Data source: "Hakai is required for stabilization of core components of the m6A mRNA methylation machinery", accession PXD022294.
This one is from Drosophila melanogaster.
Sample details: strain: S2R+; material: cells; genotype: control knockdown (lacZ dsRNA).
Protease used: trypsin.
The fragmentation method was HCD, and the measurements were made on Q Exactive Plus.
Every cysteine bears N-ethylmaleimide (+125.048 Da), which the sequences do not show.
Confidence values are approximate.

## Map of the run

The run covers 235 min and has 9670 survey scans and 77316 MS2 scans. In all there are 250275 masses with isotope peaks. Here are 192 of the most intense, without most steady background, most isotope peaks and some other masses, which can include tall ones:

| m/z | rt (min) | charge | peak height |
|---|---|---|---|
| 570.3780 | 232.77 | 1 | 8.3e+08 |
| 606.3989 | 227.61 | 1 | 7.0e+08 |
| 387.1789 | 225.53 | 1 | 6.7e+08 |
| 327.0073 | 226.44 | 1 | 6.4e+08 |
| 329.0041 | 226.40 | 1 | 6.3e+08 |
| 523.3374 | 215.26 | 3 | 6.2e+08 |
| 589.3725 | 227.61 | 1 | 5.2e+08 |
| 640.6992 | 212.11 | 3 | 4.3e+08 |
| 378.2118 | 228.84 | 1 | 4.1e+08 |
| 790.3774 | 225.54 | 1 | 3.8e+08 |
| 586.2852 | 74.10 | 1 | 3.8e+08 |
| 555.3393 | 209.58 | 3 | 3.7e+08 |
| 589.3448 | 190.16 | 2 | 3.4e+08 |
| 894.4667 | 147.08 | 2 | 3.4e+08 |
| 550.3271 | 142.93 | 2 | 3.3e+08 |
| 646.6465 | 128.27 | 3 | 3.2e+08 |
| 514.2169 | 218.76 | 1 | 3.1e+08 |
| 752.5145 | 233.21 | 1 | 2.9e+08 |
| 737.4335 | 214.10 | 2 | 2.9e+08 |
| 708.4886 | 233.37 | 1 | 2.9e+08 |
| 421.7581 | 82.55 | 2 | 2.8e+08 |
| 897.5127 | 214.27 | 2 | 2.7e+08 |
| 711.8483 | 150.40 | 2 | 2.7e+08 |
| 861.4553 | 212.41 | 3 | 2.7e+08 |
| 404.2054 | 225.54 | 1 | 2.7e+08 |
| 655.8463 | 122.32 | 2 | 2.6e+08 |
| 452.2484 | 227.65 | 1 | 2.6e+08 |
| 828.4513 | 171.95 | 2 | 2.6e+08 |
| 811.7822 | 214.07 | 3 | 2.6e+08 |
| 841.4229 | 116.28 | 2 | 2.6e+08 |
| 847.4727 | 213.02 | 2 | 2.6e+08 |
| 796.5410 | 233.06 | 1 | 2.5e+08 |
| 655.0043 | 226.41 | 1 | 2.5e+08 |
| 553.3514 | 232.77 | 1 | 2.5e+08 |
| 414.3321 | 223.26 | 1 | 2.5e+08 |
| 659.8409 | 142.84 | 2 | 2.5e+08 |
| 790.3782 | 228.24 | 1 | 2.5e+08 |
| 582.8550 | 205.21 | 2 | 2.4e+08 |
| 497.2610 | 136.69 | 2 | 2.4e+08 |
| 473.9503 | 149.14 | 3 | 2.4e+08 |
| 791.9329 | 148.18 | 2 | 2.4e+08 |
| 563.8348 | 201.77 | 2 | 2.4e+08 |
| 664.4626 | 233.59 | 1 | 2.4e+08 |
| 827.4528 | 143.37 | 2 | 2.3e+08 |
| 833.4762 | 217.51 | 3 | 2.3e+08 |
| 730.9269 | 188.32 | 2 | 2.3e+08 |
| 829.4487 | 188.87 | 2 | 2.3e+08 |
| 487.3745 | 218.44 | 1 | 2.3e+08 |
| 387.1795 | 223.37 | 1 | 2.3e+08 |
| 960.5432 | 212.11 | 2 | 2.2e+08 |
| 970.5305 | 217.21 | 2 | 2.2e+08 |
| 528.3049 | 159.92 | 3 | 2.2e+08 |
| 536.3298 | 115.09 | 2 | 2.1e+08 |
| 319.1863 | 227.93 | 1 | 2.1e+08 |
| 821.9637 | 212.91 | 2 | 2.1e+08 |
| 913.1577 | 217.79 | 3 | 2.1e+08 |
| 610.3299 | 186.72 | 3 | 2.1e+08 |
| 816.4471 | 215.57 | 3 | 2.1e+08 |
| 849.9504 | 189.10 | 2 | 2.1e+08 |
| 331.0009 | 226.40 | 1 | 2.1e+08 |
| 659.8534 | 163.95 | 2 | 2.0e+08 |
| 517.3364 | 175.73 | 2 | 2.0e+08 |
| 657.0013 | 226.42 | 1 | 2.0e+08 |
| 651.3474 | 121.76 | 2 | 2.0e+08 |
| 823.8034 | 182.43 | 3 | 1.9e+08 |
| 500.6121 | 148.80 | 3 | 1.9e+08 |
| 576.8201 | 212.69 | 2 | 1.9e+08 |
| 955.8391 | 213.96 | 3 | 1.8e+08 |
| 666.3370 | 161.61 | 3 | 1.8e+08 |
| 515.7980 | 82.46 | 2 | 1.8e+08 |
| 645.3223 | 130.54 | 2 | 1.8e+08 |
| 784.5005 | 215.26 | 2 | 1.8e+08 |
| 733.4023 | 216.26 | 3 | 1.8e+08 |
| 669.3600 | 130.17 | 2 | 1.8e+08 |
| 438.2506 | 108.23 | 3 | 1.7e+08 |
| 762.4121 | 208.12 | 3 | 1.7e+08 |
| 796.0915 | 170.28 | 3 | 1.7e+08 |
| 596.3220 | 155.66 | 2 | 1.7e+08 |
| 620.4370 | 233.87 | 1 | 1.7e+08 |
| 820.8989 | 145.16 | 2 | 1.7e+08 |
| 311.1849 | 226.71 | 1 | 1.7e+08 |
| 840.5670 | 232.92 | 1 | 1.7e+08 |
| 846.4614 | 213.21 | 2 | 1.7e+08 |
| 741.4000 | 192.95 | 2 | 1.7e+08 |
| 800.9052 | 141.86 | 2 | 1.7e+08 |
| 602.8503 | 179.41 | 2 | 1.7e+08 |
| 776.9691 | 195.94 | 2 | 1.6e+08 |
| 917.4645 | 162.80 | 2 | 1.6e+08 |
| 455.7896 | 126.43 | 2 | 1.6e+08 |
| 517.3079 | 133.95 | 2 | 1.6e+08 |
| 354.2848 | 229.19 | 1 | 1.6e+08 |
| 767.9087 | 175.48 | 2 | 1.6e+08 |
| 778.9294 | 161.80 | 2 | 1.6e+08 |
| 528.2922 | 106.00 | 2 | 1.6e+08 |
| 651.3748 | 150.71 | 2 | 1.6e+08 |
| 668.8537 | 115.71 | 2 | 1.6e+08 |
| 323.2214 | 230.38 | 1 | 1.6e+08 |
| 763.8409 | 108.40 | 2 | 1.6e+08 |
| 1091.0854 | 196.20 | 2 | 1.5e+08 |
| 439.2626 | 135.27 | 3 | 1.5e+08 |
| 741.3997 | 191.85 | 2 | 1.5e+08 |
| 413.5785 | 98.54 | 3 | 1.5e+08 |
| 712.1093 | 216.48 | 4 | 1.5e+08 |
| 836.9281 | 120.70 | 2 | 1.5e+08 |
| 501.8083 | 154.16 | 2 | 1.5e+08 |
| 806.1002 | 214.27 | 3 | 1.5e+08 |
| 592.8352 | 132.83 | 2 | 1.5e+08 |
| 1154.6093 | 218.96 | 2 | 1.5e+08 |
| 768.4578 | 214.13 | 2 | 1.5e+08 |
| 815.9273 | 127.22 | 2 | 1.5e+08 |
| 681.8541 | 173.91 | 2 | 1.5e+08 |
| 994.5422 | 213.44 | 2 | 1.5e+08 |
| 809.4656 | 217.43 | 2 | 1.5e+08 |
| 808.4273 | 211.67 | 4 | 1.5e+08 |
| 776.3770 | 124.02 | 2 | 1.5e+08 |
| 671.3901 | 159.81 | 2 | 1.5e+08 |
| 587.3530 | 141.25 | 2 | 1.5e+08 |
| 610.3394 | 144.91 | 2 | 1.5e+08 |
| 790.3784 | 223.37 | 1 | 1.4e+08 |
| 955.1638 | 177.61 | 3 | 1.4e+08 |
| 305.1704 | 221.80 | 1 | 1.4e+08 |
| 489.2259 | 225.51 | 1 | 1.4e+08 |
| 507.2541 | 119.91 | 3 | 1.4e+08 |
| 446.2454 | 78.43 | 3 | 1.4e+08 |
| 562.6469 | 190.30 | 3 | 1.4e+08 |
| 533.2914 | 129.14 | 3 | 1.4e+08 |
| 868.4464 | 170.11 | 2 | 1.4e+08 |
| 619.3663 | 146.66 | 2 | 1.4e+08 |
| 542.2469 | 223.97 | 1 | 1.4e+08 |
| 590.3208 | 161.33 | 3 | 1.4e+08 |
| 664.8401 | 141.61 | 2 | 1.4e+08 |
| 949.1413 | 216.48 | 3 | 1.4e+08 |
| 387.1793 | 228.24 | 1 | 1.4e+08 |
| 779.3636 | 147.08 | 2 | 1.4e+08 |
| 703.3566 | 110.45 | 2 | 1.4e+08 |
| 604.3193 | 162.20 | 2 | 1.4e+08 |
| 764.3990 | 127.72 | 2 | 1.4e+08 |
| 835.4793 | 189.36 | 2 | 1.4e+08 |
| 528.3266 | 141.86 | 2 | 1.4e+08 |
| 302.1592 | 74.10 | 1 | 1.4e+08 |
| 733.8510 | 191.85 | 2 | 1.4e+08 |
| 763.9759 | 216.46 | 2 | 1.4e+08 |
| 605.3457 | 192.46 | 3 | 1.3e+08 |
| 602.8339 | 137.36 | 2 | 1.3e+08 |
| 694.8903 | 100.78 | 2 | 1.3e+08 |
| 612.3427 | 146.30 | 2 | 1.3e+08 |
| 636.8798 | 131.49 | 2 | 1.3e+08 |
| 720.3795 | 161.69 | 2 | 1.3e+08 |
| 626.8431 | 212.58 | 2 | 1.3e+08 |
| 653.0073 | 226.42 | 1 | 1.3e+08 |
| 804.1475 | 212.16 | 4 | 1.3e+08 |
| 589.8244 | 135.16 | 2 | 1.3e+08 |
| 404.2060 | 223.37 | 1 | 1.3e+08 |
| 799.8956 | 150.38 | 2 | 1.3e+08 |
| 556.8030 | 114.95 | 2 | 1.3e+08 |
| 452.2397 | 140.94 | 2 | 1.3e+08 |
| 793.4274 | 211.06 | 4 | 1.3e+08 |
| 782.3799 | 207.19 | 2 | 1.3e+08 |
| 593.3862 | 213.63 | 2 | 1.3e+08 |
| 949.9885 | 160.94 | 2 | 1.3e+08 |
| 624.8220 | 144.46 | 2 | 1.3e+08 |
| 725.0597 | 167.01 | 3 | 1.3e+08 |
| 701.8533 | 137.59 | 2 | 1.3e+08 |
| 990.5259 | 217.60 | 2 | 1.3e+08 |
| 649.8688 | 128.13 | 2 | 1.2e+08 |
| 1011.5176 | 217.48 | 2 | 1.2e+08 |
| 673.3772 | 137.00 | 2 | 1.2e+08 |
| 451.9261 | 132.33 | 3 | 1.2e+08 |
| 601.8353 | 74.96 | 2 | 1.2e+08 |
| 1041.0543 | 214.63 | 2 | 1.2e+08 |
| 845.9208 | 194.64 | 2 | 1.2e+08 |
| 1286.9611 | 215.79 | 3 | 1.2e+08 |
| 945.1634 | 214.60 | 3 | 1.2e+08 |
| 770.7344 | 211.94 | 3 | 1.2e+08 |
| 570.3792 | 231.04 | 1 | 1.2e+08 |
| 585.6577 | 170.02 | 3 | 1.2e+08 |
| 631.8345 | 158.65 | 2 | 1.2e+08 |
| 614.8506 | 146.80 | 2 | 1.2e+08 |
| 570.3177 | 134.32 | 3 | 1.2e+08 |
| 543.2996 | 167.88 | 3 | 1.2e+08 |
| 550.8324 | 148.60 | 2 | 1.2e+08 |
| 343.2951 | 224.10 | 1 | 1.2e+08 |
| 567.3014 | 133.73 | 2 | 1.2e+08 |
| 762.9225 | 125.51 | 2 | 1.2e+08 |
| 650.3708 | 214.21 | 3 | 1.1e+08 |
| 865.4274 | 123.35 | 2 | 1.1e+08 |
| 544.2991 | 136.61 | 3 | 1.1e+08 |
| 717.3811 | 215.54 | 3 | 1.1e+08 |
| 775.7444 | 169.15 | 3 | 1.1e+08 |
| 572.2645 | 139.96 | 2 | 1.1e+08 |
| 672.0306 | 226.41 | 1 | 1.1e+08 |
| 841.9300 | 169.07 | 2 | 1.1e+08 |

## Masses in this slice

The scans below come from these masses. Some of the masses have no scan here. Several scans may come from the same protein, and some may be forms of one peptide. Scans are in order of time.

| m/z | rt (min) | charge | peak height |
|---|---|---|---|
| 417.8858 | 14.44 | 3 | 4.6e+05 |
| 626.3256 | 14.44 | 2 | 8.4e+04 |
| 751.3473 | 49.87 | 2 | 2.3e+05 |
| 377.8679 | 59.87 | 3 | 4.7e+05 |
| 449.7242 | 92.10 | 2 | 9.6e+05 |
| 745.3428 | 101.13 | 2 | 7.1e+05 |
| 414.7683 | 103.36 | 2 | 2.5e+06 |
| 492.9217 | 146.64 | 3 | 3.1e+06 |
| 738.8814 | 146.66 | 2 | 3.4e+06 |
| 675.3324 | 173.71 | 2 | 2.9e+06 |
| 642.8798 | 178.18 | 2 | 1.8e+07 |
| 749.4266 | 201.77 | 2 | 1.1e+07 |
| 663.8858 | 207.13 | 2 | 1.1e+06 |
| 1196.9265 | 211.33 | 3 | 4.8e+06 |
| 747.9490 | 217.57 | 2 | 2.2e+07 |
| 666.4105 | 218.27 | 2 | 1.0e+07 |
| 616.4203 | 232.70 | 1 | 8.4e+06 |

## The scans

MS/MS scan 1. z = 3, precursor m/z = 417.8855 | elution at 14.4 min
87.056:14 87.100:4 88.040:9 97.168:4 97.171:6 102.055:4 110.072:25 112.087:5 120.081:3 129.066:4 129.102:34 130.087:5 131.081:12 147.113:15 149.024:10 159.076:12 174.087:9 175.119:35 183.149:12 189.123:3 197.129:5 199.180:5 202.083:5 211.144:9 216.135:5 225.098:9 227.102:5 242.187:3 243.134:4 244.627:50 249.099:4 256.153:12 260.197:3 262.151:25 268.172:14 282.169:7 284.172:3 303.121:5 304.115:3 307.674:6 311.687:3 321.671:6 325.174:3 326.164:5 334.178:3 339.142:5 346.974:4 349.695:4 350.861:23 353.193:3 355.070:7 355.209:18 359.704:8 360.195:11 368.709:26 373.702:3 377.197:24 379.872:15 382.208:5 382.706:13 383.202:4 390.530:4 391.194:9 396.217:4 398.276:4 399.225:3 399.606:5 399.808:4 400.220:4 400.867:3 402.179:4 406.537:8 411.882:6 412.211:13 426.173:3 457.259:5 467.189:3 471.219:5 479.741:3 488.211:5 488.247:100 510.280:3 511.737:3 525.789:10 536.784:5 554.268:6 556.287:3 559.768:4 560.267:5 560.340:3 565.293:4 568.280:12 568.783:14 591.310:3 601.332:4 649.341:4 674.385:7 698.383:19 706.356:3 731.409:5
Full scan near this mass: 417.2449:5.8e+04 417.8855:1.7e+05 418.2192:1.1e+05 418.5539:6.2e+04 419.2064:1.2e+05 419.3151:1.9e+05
What each peak is: y1 175.119, y2 262.151, y3 391.194, y4 488.247, y4++ 244.627, y5 601.332, y6 698.383, y6++ 349.695, y8++ 457.259, y9++ 525.789, y9+++ 350.861, y10+++ 379.872, b2 202.083, b3 339.142, b4 426.173, b5 554.268, b6++ 326.164, b7++ 382.706, y4-NH3 471.219, b7-H2O++ 373.702, a1 87.056, a2 174.087, p-H2O+++ 411.882, p-NH3+++ 412.211, int PL-CO 183.149, int PL 211.144, int SK 216.135, int SH 225.098, int PE 227.102, int HSK 353.193, imm(E) 102.055, imm(H) 110.072, imm(R-NH3) 112.087
Possible peptides: {"NSHSKPLPESR": "99%"}
Protein: DNA polymerase delta catalytic subunit (PolD1, P54358)

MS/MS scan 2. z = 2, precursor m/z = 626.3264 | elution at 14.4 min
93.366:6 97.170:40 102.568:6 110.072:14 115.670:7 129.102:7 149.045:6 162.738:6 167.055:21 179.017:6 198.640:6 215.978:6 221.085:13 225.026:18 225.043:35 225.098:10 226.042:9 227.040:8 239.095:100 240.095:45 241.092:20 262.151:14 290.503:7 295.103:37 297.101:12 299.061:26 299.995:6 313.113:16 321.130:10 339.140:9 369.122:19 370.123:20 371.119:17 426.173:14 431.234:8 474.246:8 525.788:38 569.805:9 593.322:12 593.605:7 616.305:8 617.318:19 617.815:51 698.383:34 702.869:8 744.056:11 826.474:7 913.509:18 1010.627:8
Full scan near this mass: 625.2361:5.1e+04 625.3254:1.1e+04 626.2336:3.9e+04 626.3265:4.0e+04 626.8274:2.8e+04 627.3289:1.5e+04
The same neutral mass as scan 1, at another charge and at about the same time. Shared peaks include scan 1's b3, b4, y2, y6 and y9++.
What each peak is: y2 262.151, y6 698.383, y7 826.474, y8 913.509, y9++ 525.788, b3 339.140, b4 426.173, b8++ 431.234, b3-H2O 321.130, p-H2O++ 617.318, p-NH3++ 617.815, imm(H) 110.072
Possible peptides: {"NSHSKPLPESR": "99%"}
Protein: DNA polymerase delta catalytic subunit (PolD1, P54358)

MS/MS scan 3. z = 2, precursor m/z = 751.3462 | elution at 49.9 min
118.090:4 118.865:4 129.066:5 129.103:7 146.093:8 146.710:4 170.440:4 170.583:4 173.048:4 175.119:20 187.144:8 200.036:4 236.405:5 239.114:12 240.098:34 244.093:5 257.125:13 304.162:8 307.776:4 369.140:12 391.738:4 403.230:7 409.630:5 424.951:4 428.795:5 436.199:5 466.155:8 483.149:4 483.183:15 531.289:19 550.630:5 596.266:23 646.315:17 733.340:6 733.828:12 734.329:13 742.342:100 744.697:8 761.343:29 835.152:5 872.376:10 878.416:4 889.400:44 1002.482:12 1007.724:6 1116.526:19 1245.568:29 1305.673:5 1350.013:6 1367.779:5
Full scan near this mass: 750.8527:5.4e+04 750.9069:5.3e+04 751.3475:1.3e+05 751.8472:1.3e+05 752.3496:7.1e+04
What each peak is: y1 175.119, y2 304.162, y3 403.230, y4 531.289, y5 646.315, y6 761.343, y7 889.400, y8 1002.482, y9 1116.526, y10 1245.568, b2 257.125, y7-NH3 872.376, y7-H2O++ 436.199, b2-H2O 239.114, b2-NH3 240.098, b3-NH3 369.140, b4-NH3 483.183, b5-NH3 596.266, p-H2O++ 742.342, int EN 244.093
Possible peptides: {"QQENLQDDQVER": "99%"}
Protein: DNA polymerase delta catalytic subunit (PolD1, P54358)

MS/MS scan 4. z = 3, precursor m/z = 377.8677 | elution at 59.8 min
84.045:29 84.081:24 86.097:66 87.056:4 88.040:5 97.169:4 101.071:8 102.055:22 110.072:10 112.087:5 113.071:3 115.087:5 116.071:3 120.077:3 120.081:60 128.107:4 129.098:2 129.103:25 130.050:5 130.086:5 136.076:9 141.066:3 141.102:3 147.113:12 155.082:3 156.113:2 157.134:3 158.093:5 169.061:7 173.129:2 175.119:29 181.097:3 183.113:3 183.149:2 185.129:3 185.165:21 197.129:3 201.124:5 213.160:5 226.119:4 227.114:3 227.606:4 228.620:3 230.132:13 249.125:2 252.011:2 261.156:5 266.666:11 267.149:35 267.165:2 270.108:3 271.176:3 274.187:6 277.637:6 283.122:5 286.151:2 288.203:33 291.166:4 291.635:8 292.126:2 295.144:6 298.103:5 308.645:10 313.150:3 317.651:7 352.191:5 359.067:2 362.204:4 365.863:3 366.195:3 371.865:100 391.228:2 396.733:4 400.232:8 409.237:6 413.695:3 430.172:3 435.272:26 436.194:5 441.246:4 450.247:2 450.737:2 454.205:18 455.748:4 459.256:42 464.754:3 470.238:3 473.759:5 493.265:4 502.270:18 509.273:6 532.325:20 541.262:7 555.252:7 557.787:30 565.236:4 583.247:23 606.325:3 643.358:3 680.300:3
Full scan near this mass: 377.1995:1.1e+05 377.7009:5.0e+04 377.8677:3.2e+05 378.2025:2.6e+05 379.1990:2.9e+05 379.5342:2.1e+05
What each peak is: y1 175.119, y2 288.203, y3 435.272, y4 532.325, y4++ 266.666, y6++ 409.237, y7++ 473.759, y8++ 502.270, y2-NH3 271.176, y5-H2O 643.358, y6-H2O++ 400.232, y7-H2O++ 464.754, y8-H2O++ 493.265, b2-NH3 169.061, b3-NH3 298.103, b4-NH3 454.205, b4-H2O++ 227.114, b4-NH3++ 227.606, b5-NH3 583.247, b5-H2O++ 291.635, b5-NH3++ 292.126, b6-NH3 680.300, b7-H2O++ 413.695, b8-H2O++ 470.238, a1 101.071, a2 158.093, p-H2O+++ 371.865, int ER 286.151, imm(E-H2O) 84.045, imm(L/I) 86.097, imm(E) 102.055, imm(R-NH3) 112.087, imm(F) 120.081
Possible peptides: {"QGEREPFIR": "99%"}
Protein: DNA polymerase delta catalytic subunit (PolD1, P54358)

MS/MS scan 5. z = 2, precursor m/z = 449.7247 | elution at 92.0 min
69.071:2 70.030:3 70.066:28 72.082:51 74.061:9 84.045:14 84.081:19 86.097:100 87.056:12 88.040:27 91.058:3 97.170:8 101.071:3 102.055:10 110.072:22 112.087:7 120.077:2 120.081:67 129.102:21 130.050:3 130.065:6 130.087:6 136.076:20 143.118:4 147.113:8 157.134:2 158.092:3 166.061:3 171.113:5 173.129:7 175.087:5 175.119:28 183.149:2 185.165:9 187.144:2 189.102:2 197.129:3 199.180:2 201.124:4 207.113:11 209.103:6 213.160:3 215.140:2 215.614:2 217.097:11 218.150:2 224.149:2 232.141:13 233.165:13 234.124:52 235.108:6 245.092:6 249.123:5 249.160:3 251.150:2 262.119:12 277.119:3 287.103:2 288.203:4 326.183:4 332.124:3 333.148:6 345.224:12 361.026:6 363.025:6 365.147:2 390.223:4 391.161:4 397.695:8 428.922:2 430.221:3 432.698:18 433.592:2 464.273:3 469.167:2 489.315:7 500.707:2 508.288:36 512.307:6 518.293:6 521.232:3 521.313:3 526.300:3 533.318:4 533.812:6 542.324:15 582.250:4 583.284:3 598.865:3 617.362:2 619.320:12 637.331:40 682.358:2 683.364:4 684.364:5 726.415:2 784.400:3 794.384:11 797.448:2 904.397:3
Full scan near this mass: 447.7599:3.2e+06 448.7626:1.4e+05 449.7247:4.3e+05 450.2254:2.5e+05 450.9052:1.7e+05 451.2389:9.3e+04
What each peak is: y1 175.119, y2 232.141, y3 345.224, y4 508.288, y5 637.331, y6 784.400, b2 262.119, b3 391.161, y1-NH3 158.092, y5-H2O 619.320, b2-NH3 245.092, a1 87.056, a2 234.124, int LG-CO 143.118, int LG 171.113, int FE-CO 249.123, int FE 277.119, imm(E-H2O) 84.045, imm(L/I) 86.097, imm(E) 102.055, imm(R-NH3) 112.087, imm(F) 120.081, imm(Y) 136.076
Possible peptides: {"NFEYLGR": "99%"}
Protein: DNA polymerase delta catalytic subunit (PolD1, P54358)

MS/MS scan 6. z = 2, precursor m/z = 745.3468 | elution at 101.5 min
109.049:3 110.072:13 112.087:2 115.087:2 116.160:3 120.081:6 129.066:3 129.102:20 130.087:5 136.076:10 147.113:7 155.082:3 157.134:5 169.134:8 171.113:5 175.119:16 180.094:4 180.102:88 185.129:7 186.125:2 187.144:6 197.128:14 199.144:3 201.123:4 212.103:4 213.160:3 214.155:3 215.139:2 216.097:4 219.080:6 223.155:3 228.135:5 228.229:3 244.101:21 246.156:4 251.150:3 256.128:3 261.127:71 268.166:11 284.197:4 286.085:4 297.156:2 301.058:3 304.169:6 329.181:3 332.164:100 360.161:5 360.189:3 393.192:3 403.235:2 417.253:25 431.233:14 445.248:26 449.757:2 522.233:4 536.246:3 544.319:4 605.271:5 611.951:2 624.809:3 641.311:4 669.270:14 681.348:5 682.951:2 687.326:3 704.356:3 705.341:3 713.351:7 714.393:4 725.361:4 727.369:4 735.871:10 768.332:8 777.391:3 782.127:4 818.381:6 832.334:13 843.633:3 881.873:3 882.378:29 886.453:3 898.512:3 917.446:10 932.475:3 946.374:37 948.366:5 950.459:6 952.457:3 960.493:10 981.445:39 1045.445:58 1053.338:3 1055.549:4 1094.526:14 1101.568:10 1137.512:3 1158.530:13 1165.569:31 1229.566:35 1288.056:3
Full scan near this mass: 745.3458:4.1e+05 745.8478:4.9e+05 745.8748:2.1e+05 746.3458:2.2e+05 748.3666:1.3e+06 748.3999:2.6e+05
What each peak is: y1 175.119, y2 246.156, y5 669.270, y6 832.334, y7 946.374, y8 1045.445, y9 1158.530, y10 1229.566, b2 261.127, b3 332.164, b4 445.248, b5 544.319, b8 952.457, b2-CH4SO 197.128, b3-CH4SO 268.166, a3 304.169, a4 417.253, p-CH4SO++ 713.351, int AIV 284.197, int M(+15.99)AIV 431.233, imm(R-NH3) 112.087, imm(Y) 136.076
Possible peptides: {"LM(+15.99)AIVNYMEM(+31.99)AR": "60%", "LM(+15.99)AIVNYM(+31.99)EMAR": "30%"}
Protein: DNA polymerase delta catalytic subunit (PolD1, P54358)

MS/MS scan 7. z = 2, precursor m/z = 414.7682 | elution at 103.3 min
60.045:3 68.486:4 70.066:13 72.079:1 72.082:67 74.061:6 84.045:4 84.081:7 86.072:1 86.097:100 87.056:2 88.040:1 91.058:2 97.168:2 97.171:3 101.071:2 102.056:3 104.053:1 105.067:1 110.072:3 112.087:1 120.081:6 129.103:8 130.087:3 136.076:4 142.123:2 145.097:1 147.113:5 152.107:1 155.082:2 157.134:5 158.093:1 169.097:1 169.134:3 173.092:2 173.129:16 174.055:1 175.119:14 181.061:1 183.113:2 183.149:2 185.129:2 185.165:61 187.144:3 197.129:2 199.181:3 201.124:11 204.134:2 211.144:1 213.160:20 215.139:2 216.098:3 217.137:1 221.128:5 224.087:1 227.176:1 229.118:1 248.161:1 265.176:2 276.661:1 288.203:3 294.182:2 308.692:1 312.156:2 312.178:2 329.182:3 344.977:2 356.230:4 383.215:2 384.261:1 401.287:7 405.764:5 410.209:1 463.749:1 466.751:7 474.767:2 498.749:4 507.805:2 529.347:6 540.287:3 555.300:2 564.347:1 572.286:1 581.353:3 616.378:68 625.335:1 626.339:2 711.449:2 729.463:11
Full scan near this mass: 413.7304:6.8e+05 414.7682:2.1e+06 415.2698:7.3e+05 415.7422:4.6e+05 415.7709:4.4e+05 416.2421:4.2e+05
What each peak is: y1 175.119, y2 288.203, y3 401.287, y4 529.347, y4++ 265.176, y5 616.378, y5++ 308.692, y6 729.463, b2 213.160, y1-NH3 158.093, y3-NH3 384.261, y6-H2O 711.449, y6-H2O++ 356.230, a2 185.165, p-H2O++ 405.764, int LS-CO 173.129, int LS-H2O 183.113, int LL-CO 199.181, int LS 201.124, int SQ 216.098, int LL 227.176, int LSQ 329.182, imm(S) 60.045, imm(V) 72.082, imm(Q-NH3) 84.045, imm(L/I) 86.097, imm(Q) 101.071, imm(R-NH3) 112.087
Possible peptides: {"VLSQLLR": "99%"}
Protein: DNA polymerase delta catalytic subunit (PolD1, P54358)

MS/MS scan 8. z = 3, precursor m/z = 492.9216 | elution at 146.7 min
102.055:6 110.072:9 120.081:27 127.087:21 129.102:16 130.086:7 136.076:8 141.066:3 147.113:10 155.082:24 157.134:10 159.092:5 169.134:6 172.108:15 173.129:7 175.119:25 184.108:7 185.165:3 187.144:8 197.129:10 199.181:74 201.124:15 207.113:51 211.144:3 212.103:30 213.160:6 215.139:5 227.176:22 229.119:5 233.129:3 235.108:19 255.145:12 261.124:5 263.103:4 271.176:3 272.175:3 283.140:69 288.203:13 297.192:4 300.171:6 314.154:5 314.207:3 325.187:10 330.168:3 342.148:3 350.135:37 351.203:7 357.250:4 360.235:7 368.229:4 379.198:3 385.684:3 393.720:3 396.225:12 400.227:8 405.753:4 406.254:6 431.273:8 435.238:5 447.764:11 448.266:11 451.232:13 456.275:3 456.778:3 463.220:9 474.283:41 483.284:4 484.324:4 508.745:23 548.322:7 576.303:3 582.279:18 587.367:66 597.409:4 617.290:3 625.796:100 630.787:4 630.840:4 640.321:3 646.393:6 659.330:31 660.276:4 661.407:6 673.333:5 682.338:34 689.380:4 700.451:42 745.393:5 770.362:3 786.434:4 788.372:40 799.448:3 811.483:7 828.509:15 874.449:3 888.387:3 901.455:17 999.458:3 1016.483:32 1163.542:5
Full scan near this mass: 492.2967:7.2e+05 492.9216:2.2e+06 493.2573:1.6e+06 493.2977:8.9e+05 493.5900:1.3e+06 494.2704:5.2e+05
What each peak is: y1 147.113, y3 360.235, y4 431.273, y5 659.330, y5++ 330.168, y6 788.372, y7 901.455, y7++ 451.232, y8 1016.483, y8++ 508.745, y9 1163.542, y9++ 582.279, y10++ 625.796, y11++ 682.338, b2 227.176, b3 314.207, b5 576.303, b6 689.380, y1-H2O 129.102, y1-NH3 130.086, y3-NH3++ 172.108, y6-H2O 770.362, y6-H2O++ 385.684, y8-NH3 999.458, y11-H2O++ 673.333, a2 199.181, int SFD 350.135, int LSFD 463.220, imm(E) 102.055, imm(F) 120.081
Possible peptides: {"ILSFDIECAGRK": "99%"}
Protein: DNA polymerase delta catalytic subunit (PolD1, P54358)

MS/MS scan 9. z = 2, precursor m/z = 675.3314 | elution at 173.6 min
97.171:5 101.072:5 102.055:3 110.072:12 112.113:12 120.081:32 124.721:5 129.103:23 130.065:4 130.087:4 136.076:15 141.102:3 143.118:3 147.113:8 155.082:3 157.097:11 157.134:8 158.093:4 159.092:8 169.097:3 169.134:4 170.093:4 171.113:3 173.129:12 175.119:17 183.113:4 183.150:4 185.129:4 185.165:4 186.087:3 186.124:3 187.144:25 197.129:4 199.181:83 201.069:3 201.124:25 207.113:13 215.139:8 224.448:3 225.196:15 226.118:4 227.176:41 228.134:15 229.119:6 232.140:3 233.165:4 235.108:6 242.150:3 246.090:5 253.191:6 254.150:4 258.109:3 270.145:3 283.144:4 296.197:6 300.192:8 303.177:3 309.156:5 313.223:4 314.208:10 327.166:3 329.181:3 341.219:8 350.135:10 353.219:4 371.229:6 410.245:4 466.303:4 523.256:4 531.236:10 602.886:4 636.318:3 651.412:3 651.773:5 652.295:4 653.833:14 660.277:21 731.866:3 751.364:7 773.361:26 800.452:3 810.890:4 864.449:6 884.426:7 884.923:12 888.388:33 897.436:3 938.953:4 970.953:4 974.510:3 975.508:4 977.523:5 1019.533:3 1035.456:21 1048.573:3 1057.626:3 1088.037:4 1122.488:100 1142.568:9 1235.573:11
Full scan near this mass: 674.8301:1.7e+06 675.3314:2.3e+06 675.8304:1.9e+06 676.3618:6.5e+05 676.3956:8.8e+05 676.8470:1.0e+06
What each peak is: y1 175.119, y2 232.140, y3 303.177, y4 531.236, y5 660.277, y6 773.361, y7 888.388, y8 1035.456, y9 1122.488, y10 1235.573, b2 227.176, b3 314.208, y1-NH3 158.093, b3-H2O 296.197, a2 199.181, int LS-CO 173.129, int LS-H2O 183.113, int LS 201.124, int SF-CO 207.113, int DI 229.119, int SF 235.108, int SFD 350.135, imm(E) 102.055, imm(F) 120.081
Possible peptides: {"ILSFDIECAGR isolated at M+1": "99%"}
Protein: DNA polymerase delta catalytic subunit (PolD1, P54358)

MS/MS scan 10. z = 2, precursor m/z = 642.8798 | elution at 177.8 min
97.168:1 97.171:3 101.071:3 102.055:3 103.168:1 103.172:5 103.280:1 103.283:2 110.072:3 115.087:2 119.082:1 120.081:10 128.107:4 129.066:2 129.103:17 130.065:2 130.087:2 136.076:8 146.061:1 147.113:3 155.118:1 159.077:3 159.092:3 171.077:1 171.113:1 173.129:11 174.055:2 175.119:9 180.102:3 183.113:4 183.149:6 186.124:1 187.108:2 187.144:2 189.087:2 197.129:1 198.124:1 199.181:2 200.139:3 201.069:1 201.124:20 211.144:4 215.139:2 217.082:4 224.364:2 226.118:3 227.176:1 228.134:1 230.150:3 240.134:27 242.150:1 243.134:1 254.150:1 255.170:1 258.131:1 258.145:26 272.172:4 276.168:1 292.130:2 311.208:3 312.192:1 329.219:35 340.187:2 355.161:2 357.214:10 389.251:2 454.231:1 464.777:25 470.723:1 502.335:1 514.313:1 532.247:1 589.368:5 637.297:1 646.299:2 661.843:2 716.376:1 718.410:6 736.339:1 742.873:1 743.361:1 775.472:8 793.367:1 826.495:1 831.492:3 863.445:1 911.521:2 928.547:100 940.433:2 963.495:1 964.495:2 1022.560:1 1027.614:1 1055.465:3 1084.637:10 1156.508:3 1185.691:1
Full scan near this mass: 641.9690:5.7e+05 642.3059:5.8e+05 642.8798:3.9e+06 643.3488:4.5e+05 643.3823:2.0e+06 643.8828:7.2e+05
What each peak is: y1 175.119, y2 276.168, y3 389.251, y4 502.335, y5 589.368, y6 718.410, y7 831.492, y8 928.547, y8++ 464.777, y9 1027.614, y9++ 514.313, y10 1084.637, y11 1185.691, b2 201.124, b3 258.145, b4 357.214, y8-NH3 911.521, b2-H2O 183.113, b3-H2O 240.134, a2 173.129, a3 230.150, a4 329.219, int TG 159.077, int PL-CO 183.149, int LT-CO 187.144, int ES-CO 189.087, int VP 197.129, int LL-CO 199.181, int PL 211.144, int LT 215.139, int ES 217.082, int LL 227.176, int LE 243.134, int GVP 254.150, int PLE 340.187, imm(E) 102.055
Possible peptides: {"VTGVPLESLLTR": "99%"}
Protein: DNA polymerase delta catalytic subunit (PolD1, P54358)

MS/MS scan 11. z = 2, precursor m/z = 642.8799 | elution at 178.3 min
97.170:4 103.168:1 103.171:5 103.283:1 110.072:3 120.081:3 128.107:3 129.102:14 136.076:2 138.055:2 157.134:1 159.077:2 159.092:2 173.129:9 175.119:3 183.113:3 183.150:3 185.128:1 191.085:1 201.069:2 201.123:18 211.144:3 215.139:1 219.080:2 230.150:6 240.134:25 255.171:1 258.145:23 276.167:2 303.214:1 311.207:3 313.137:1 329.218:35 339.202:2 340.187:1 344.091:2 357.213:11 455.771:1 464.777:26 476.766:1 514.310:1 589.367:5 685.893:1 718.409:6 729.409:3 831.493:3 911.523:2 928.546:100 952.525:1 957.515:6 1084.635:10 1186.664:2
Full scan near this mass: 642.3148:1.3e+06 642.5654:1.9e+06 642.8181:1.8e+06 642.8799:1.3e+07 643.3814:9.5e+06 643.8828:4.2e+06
Same precursor as scan 10 and at about the same time. Recurring here: that scan's y2, y5, y6, y7, y8, y8++, y9++ and y10.
What each peak is: y1 175.119, y2 276.167, y5 589.367, y6 718.409, y7 831.493, y8 928.546, y8++ 464.777, y9++ 514.310, y10 1084.635, b2 201.123, b3 258.145, b4 357.213, y8-NH3 911.523, y8-H2O++ 455.771, b2-H2O 183.113, b3-H2O 240.134, b4-H2O 339.202, a2 173.129, a3 230.150, a4 329.218, int TG 159.077, int PL-CO 183.150, int PL 211.144, int LT 215.139, int PLE 340.187
Possible peptides: {"VTGVPLESLLTR": "99%"}
Protein: DNA polymerase delta catalytic subunit (PolD1, P54358)

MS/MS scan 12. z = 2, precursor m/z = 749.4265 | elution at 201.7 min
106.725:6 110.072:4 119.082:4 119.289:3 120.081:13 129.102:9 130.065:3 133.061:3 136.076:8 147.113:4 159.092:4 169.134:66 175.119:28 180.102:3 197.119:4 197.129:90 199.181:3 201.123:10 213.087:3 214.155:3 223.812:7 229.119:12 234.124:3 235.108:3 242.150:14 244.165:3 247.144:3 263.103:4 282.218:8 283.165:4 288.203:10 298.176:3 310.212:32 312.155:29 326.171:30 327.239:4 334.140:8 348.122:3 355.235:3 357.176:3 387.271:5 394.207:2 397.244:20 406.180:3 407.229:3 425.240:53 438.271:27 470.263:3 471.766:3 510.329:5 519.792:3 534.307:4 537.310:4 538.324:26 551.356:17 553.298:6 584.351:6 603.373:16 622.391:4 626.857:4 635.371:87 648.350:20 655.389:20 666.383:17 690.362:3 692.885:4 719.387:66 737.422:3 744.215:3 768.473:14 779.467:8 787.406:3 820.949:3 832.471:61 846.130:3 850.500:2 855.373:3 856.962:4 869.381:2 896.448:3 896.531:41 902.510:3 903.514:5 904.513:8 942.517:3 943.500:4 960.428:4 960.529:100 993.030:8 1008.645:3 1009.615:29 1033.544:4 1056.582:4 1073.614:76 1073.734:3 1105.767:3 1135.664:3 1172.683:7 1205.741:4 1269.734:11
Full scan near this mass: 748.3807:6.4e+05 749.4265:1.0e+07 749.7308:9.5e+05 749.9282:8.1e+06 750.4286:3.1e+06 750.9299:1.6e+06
What each peak is: y1 175.119, y2 288.203, y3 387.271, y4 534.307, y5 648.350, y6 719.387, y7 832.471, y8 960.529, y9 1073.614, y9++ 537.310, y10 1172.683, y11 1269.734, y11++ 635.371, y12++ 692.885, b2 229.119, b3 326.171, b4 425.240, b5 538.324, b6 666.383, b7 779.467, b8 850.500, y5-CH4SO 584.351, y6-CH4SO 655.389, y7-CH4SO 768.473, y8-CH4SO 896.531, y8-NH3 943.500, y9-CH4SO 1009.615, y9-NH3 1056.582, y11-CH4SO 1205.741, y11-CH4SO++ 603.373, y11-NH3++ 626.857, b4-H2O 407.229, a2 201.123, a3 298.176, a4 397.244, a5 510.329, int PV-CO 169.134, int PV 197.129, int DP 213.087, int IQ-CO 214.155, int IQ 242.150, int PVI 310.212, int DPV 312.155, int IQI 355.235, int PVIQ 438.271, int PVIQI 551.356, int PVIQIA 622.391
Possible peptides: {"IDPVIQIANM(+15.99)VIR": "99%"}
Protein: DNA polymerase delta catalytic subunit (PolD1, P54358)

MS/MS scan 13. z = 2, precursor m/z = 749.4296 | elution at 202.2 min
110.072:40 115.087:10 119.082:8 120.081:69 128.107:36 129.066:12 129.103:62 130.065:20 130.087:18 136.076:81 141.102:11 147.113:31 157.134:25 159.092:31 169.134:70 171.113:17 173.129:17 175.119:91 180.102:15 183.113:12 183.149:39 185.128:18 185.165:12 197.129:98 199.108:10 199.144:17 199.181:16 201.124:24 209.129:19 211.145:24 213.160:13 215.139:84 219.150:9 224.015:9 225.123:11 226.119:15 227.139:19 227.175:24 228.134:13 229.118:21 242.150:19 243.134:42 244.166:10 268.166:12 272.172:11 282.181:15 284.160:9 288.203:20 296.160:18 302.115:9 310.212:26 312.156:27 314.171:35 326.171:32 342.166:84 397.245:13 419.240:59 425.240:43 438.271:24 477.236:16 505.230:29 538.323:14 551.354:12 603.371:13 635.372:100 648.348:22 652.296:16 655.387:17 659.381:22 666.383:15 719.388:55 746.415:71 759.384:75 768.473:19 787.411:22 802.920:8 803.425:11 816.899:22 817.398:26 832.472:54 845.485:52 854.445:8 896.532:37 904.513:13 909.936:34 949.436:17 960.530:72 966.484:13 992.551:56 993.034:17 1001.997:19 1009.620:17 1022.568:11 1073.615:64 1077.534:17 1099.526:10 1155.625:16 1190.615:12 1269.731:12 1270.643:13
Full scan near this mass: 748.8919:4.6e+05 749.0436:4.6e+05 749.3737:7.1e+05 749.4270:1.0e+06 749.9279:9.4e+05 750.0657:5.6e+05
The same precursor as scan 12 and at about the same time. Shared peaks include scan 12's y2, y5, y6, y7, y8, y9, y11 and y11++.
What each peak is: y1 175.119, y2 288.203, y5 648.348, y6 719.388, y7 832.472, y8 960.530, y9 1073.615, y11 1269.731, y11++ 635.372, b2 229.118, b3 326.171, b4 425.240, b5 538.323, b6 666.383, y6-CH4SO 655.387, y7-CH4SO 768.473, y8-CH4SO 896.532, y9-CH4SO 1009.620, y11-CH4SO++ 603.371, a2 201.124, a4 397.245, int PVI 310.212, int DPV 312.156, int PVIQ 438.271, int PVIQI 551.354
Possible peptides: {"IDPVIQIANM(+15.99)VIR": "99%"}
Protein: DNA polymerase delta catalytic subunit (PolD1, P54358)

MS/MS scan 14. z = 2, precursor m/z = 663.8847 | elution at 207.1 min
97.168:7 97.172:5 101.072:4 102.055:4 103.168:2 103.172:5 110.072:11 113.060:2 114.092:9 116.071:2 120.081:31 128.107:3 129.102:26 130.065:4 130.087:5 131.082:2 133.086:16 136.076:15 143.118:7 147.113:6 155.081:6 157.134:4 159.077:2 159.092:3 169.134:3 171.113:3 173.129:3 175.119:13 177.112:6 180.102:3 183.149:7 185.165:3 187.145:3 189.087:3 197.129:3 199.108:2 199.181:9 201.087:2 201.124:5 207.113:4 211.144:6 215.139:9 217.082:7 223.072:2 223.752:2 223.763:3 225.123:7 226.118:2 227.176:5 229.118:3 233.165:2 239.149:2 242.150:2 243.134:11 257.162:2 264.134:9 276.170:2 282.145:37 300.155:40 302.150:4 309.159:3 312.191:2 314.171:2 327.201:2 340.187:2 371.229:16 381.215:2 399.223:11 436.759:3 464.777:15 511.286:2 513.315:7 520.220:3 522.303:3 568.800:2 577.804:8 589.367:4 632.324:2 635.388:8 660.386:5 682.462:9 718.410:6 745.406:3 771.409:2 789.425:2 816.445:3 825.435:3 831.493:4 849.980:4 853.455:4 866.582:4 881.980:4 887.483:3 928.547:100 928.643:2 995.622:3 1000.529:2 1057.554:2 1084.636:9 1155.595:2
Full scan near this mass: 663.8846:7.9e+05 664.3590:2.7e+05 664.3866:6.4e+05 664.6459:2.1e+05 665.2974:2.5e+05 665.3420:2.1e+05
Against scan 11, the neutral mass is about 42.01 Da heavier. The peaks in common include scan 11's y1, y2, y5, y6, y7, y8, y8++ and y10. Moved by the same mass: scan 11's b2 to 243.134, b3 to 300.155, b4 to 399.223.
What each peak is: y1 175.119, y2 276.170, y5 589.367, y6 718.410, y7 831.493, y8 928.547, y8++ 464.777, y10 1084.636, b2 243.134, b3 300.155, b4 399.223, b8 825.435, b2-H2O 225.123, b3-H2O 282.145, b4-H2O 381.215, a1 114.092, a2 215.139, a4 371.229, int TG-CO 131.082, int TG 159.077, int VP-CO 169.134, int SL-CO 173.129, int PL-CO 183.149, int ES-CO 189.087, int VP 197.129, int LL-CO 199.181, int SL 201.124, int PL 211.144, int ES 217.082, int LL 227.176, int PLE 340.187, imm(E) 102.055
Possible peptides: {"(+42.01)-VTGVPLESLLTR": "85%"}
Protein: DNA polymerase delta catalytic subunit (PolD1, P54358)

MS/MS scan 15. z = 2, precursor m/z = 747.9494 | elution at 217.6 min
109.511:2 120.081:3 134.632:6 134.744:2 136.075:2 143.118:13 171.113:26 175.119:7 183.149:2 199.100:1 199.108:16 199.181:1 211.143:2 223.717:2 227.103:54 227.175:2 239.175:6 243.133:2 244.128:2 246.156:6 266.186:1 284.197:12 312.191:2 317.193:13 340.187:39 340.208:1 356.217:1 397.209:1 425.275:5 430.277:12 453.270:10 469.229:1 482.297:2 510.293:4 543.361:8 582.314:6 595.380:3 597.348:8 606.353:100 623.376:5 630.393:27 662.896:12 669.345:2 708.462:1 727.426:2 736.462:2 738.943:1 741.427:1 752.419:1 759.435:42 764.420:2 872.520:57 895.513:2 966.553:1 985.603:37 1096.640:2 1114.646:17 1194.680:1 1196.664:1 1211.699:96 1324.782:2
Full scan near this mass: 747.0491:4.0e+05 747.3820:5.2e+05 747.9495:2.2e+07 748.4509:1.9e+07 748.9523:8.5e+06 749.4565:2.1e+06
What each peak is: y1 175.119, y2 246.156, y3 317.193, y4 430.277, y5 543.361, y6 630.393, y7 759.435, y8 872.520, y9 985.603, y10 1114.646, y11 1211.699, y11++ 606.353, y12 1324.782, y12++ 662.896, b2 171.113, b3 284.197, b5 510.293, b6 623.376, b7 736.462, y7-H2O 741.427, y10-H2O 1096.640, y11-NH3 1194.680, y11-H2O++ 597.348, b3-H2O 266.186, a2 143.118, a5 482.297, a6 595.380, a7 708.462, p-H2O++ 738.943, int LP-CO 183.149, int PE-CO 199.108, int LL-CO 199.181, int LP 211.143, int PE 227.103, int LL 227.175, int EI 243.133, int LPE 340.187, int EIL 356.217, int LLPE 453.270, int PEILE 582.314, int PEILES 669.345
Possible peptides: {"GLLPEILESLLAAR": "99%"}
Protein: DNA polymerase delta catalytic subunit (PolD1, P54358)

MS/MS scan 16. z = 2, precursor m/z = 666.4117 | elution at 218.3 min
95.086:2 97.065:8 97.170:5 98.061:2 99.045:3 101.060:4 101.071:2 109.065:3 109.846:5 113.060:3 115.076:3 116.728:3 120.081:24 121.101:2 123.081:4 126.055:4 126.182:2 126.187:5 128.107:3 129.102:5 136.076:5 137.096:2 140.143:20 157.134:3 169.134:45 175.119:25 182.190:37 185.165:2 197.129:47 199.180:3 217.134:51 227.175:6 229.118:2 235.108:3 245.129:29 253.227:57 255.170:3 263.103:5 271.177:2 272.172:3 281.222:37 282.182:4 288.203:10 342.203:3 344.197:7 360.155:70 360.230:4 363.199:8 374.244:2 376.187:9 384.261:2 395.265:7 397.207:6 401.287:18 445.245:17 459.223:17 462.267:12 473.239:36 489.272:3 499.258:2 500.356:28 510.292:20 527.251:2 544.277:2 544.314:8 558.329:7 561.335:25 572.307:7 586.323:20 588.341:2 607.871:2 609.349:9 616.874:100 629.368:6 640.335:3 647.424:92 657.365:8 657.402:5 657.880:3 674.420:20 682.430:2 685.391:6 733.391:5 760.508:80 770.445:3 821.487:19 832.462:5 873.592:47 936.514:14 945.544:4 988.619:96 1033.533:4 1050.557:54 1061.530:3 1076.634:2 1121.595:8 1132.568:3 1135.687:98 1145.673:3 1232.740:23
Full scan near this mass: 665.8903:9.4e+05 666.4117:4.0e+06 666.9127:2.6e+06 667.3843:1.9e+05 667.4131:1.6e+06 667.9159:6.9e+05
What each peak is: y1 175.119, y2 288.203, y3 401.287, y4 500.356, y5 647.424, y6 760.508, y7 873.592, y8 988.619, y9 1135.687, y10 1232.740, y10++ 616.874, b2 197.129, b3 344.197, b4 459.223, b5 572.307, b6 685.391, b7 832.462, y2-NH3 271.177, y3-NH3 384.261, y10-H2O++ 607.871, a2 169.134, a5 544.314, p-H2O++ 657.402, int LL-CO 199.180, int PF-CO 217.134, int LL 227.175, int DL 229.118, int FD-CO 235.108, int PF 245.129, int FD 263.103, int DLL 342.203, int PFD 360.155, int LFV 360.230, int LLF 374.244, int FDL 376.187, int PFDL 473.239, int FDLL 489.272, int PFDLL 586.323, int PFDLLF 733.391, imm(F) 120.081
Possible peptides: {"VPFDLLFVLLR": "90%"}
Protein: DNA polymerase delta catalytic subunit (PolD1, P54358)

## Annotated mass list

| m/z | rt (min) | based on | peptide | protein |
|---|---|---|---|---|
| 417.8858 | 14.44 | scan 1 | NSHSKPLPESR | PolD1 |
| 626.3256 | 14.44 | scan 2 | NSHSKPLPESR | PolD1 |
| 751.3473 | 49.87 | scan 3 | QQENLQDDQVER | PolD1 |
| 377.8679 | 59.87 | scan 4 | QGEREPFIR | PolD1 |
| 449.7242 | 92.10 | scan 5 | NFEYLGR | PolD1 |
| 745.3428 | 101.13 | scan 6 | LM(+15.99)AIVNYMEM(+31.99)AR (site uncertain) | PolD1 |
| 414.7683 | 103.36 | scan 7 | VLSQLLR | PolD1 |
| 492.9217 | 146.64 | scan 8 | ILSFDIECAGRK | PolD1 |
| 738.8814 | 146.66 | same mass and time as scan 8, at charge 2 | ILSFDIECAGRK | PolD1 |
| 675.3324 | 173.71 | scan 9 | ILSFDIECAGR isolated at M+1 | PolD1 |
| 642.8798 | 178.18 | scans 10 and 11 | VTGVPLESLLTR | PolD1 |
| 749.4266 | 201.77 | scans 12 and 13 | IDPVIQIANM(+15.99)VIR | PolD1 |
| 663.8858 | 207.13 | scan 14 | (+42.01)-VTGVPLESLLTR | PolD1 |
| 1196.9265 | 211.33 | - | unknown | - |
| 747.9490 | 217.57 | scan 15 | GLLPEILESLLAAR | PolD1 |
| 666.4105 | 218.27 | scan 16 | VPFDLLFVLLR | PolD1 |
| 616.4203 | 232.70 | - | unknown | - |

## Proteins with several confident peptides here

- Scans 1, 2, 3, 4, 5, 6, 7, 8, 9, 10, 11, 12, 13, 14, 15 and 16: 12 peptides of DNA polymerase delta catalytic subunit (PolD1, P54358). These scans cover residues 257-267, 296-307, 315-336, 401-407, 439-449, 510-533, 539-545, 617-628 and 643-656 of its 1092 residues.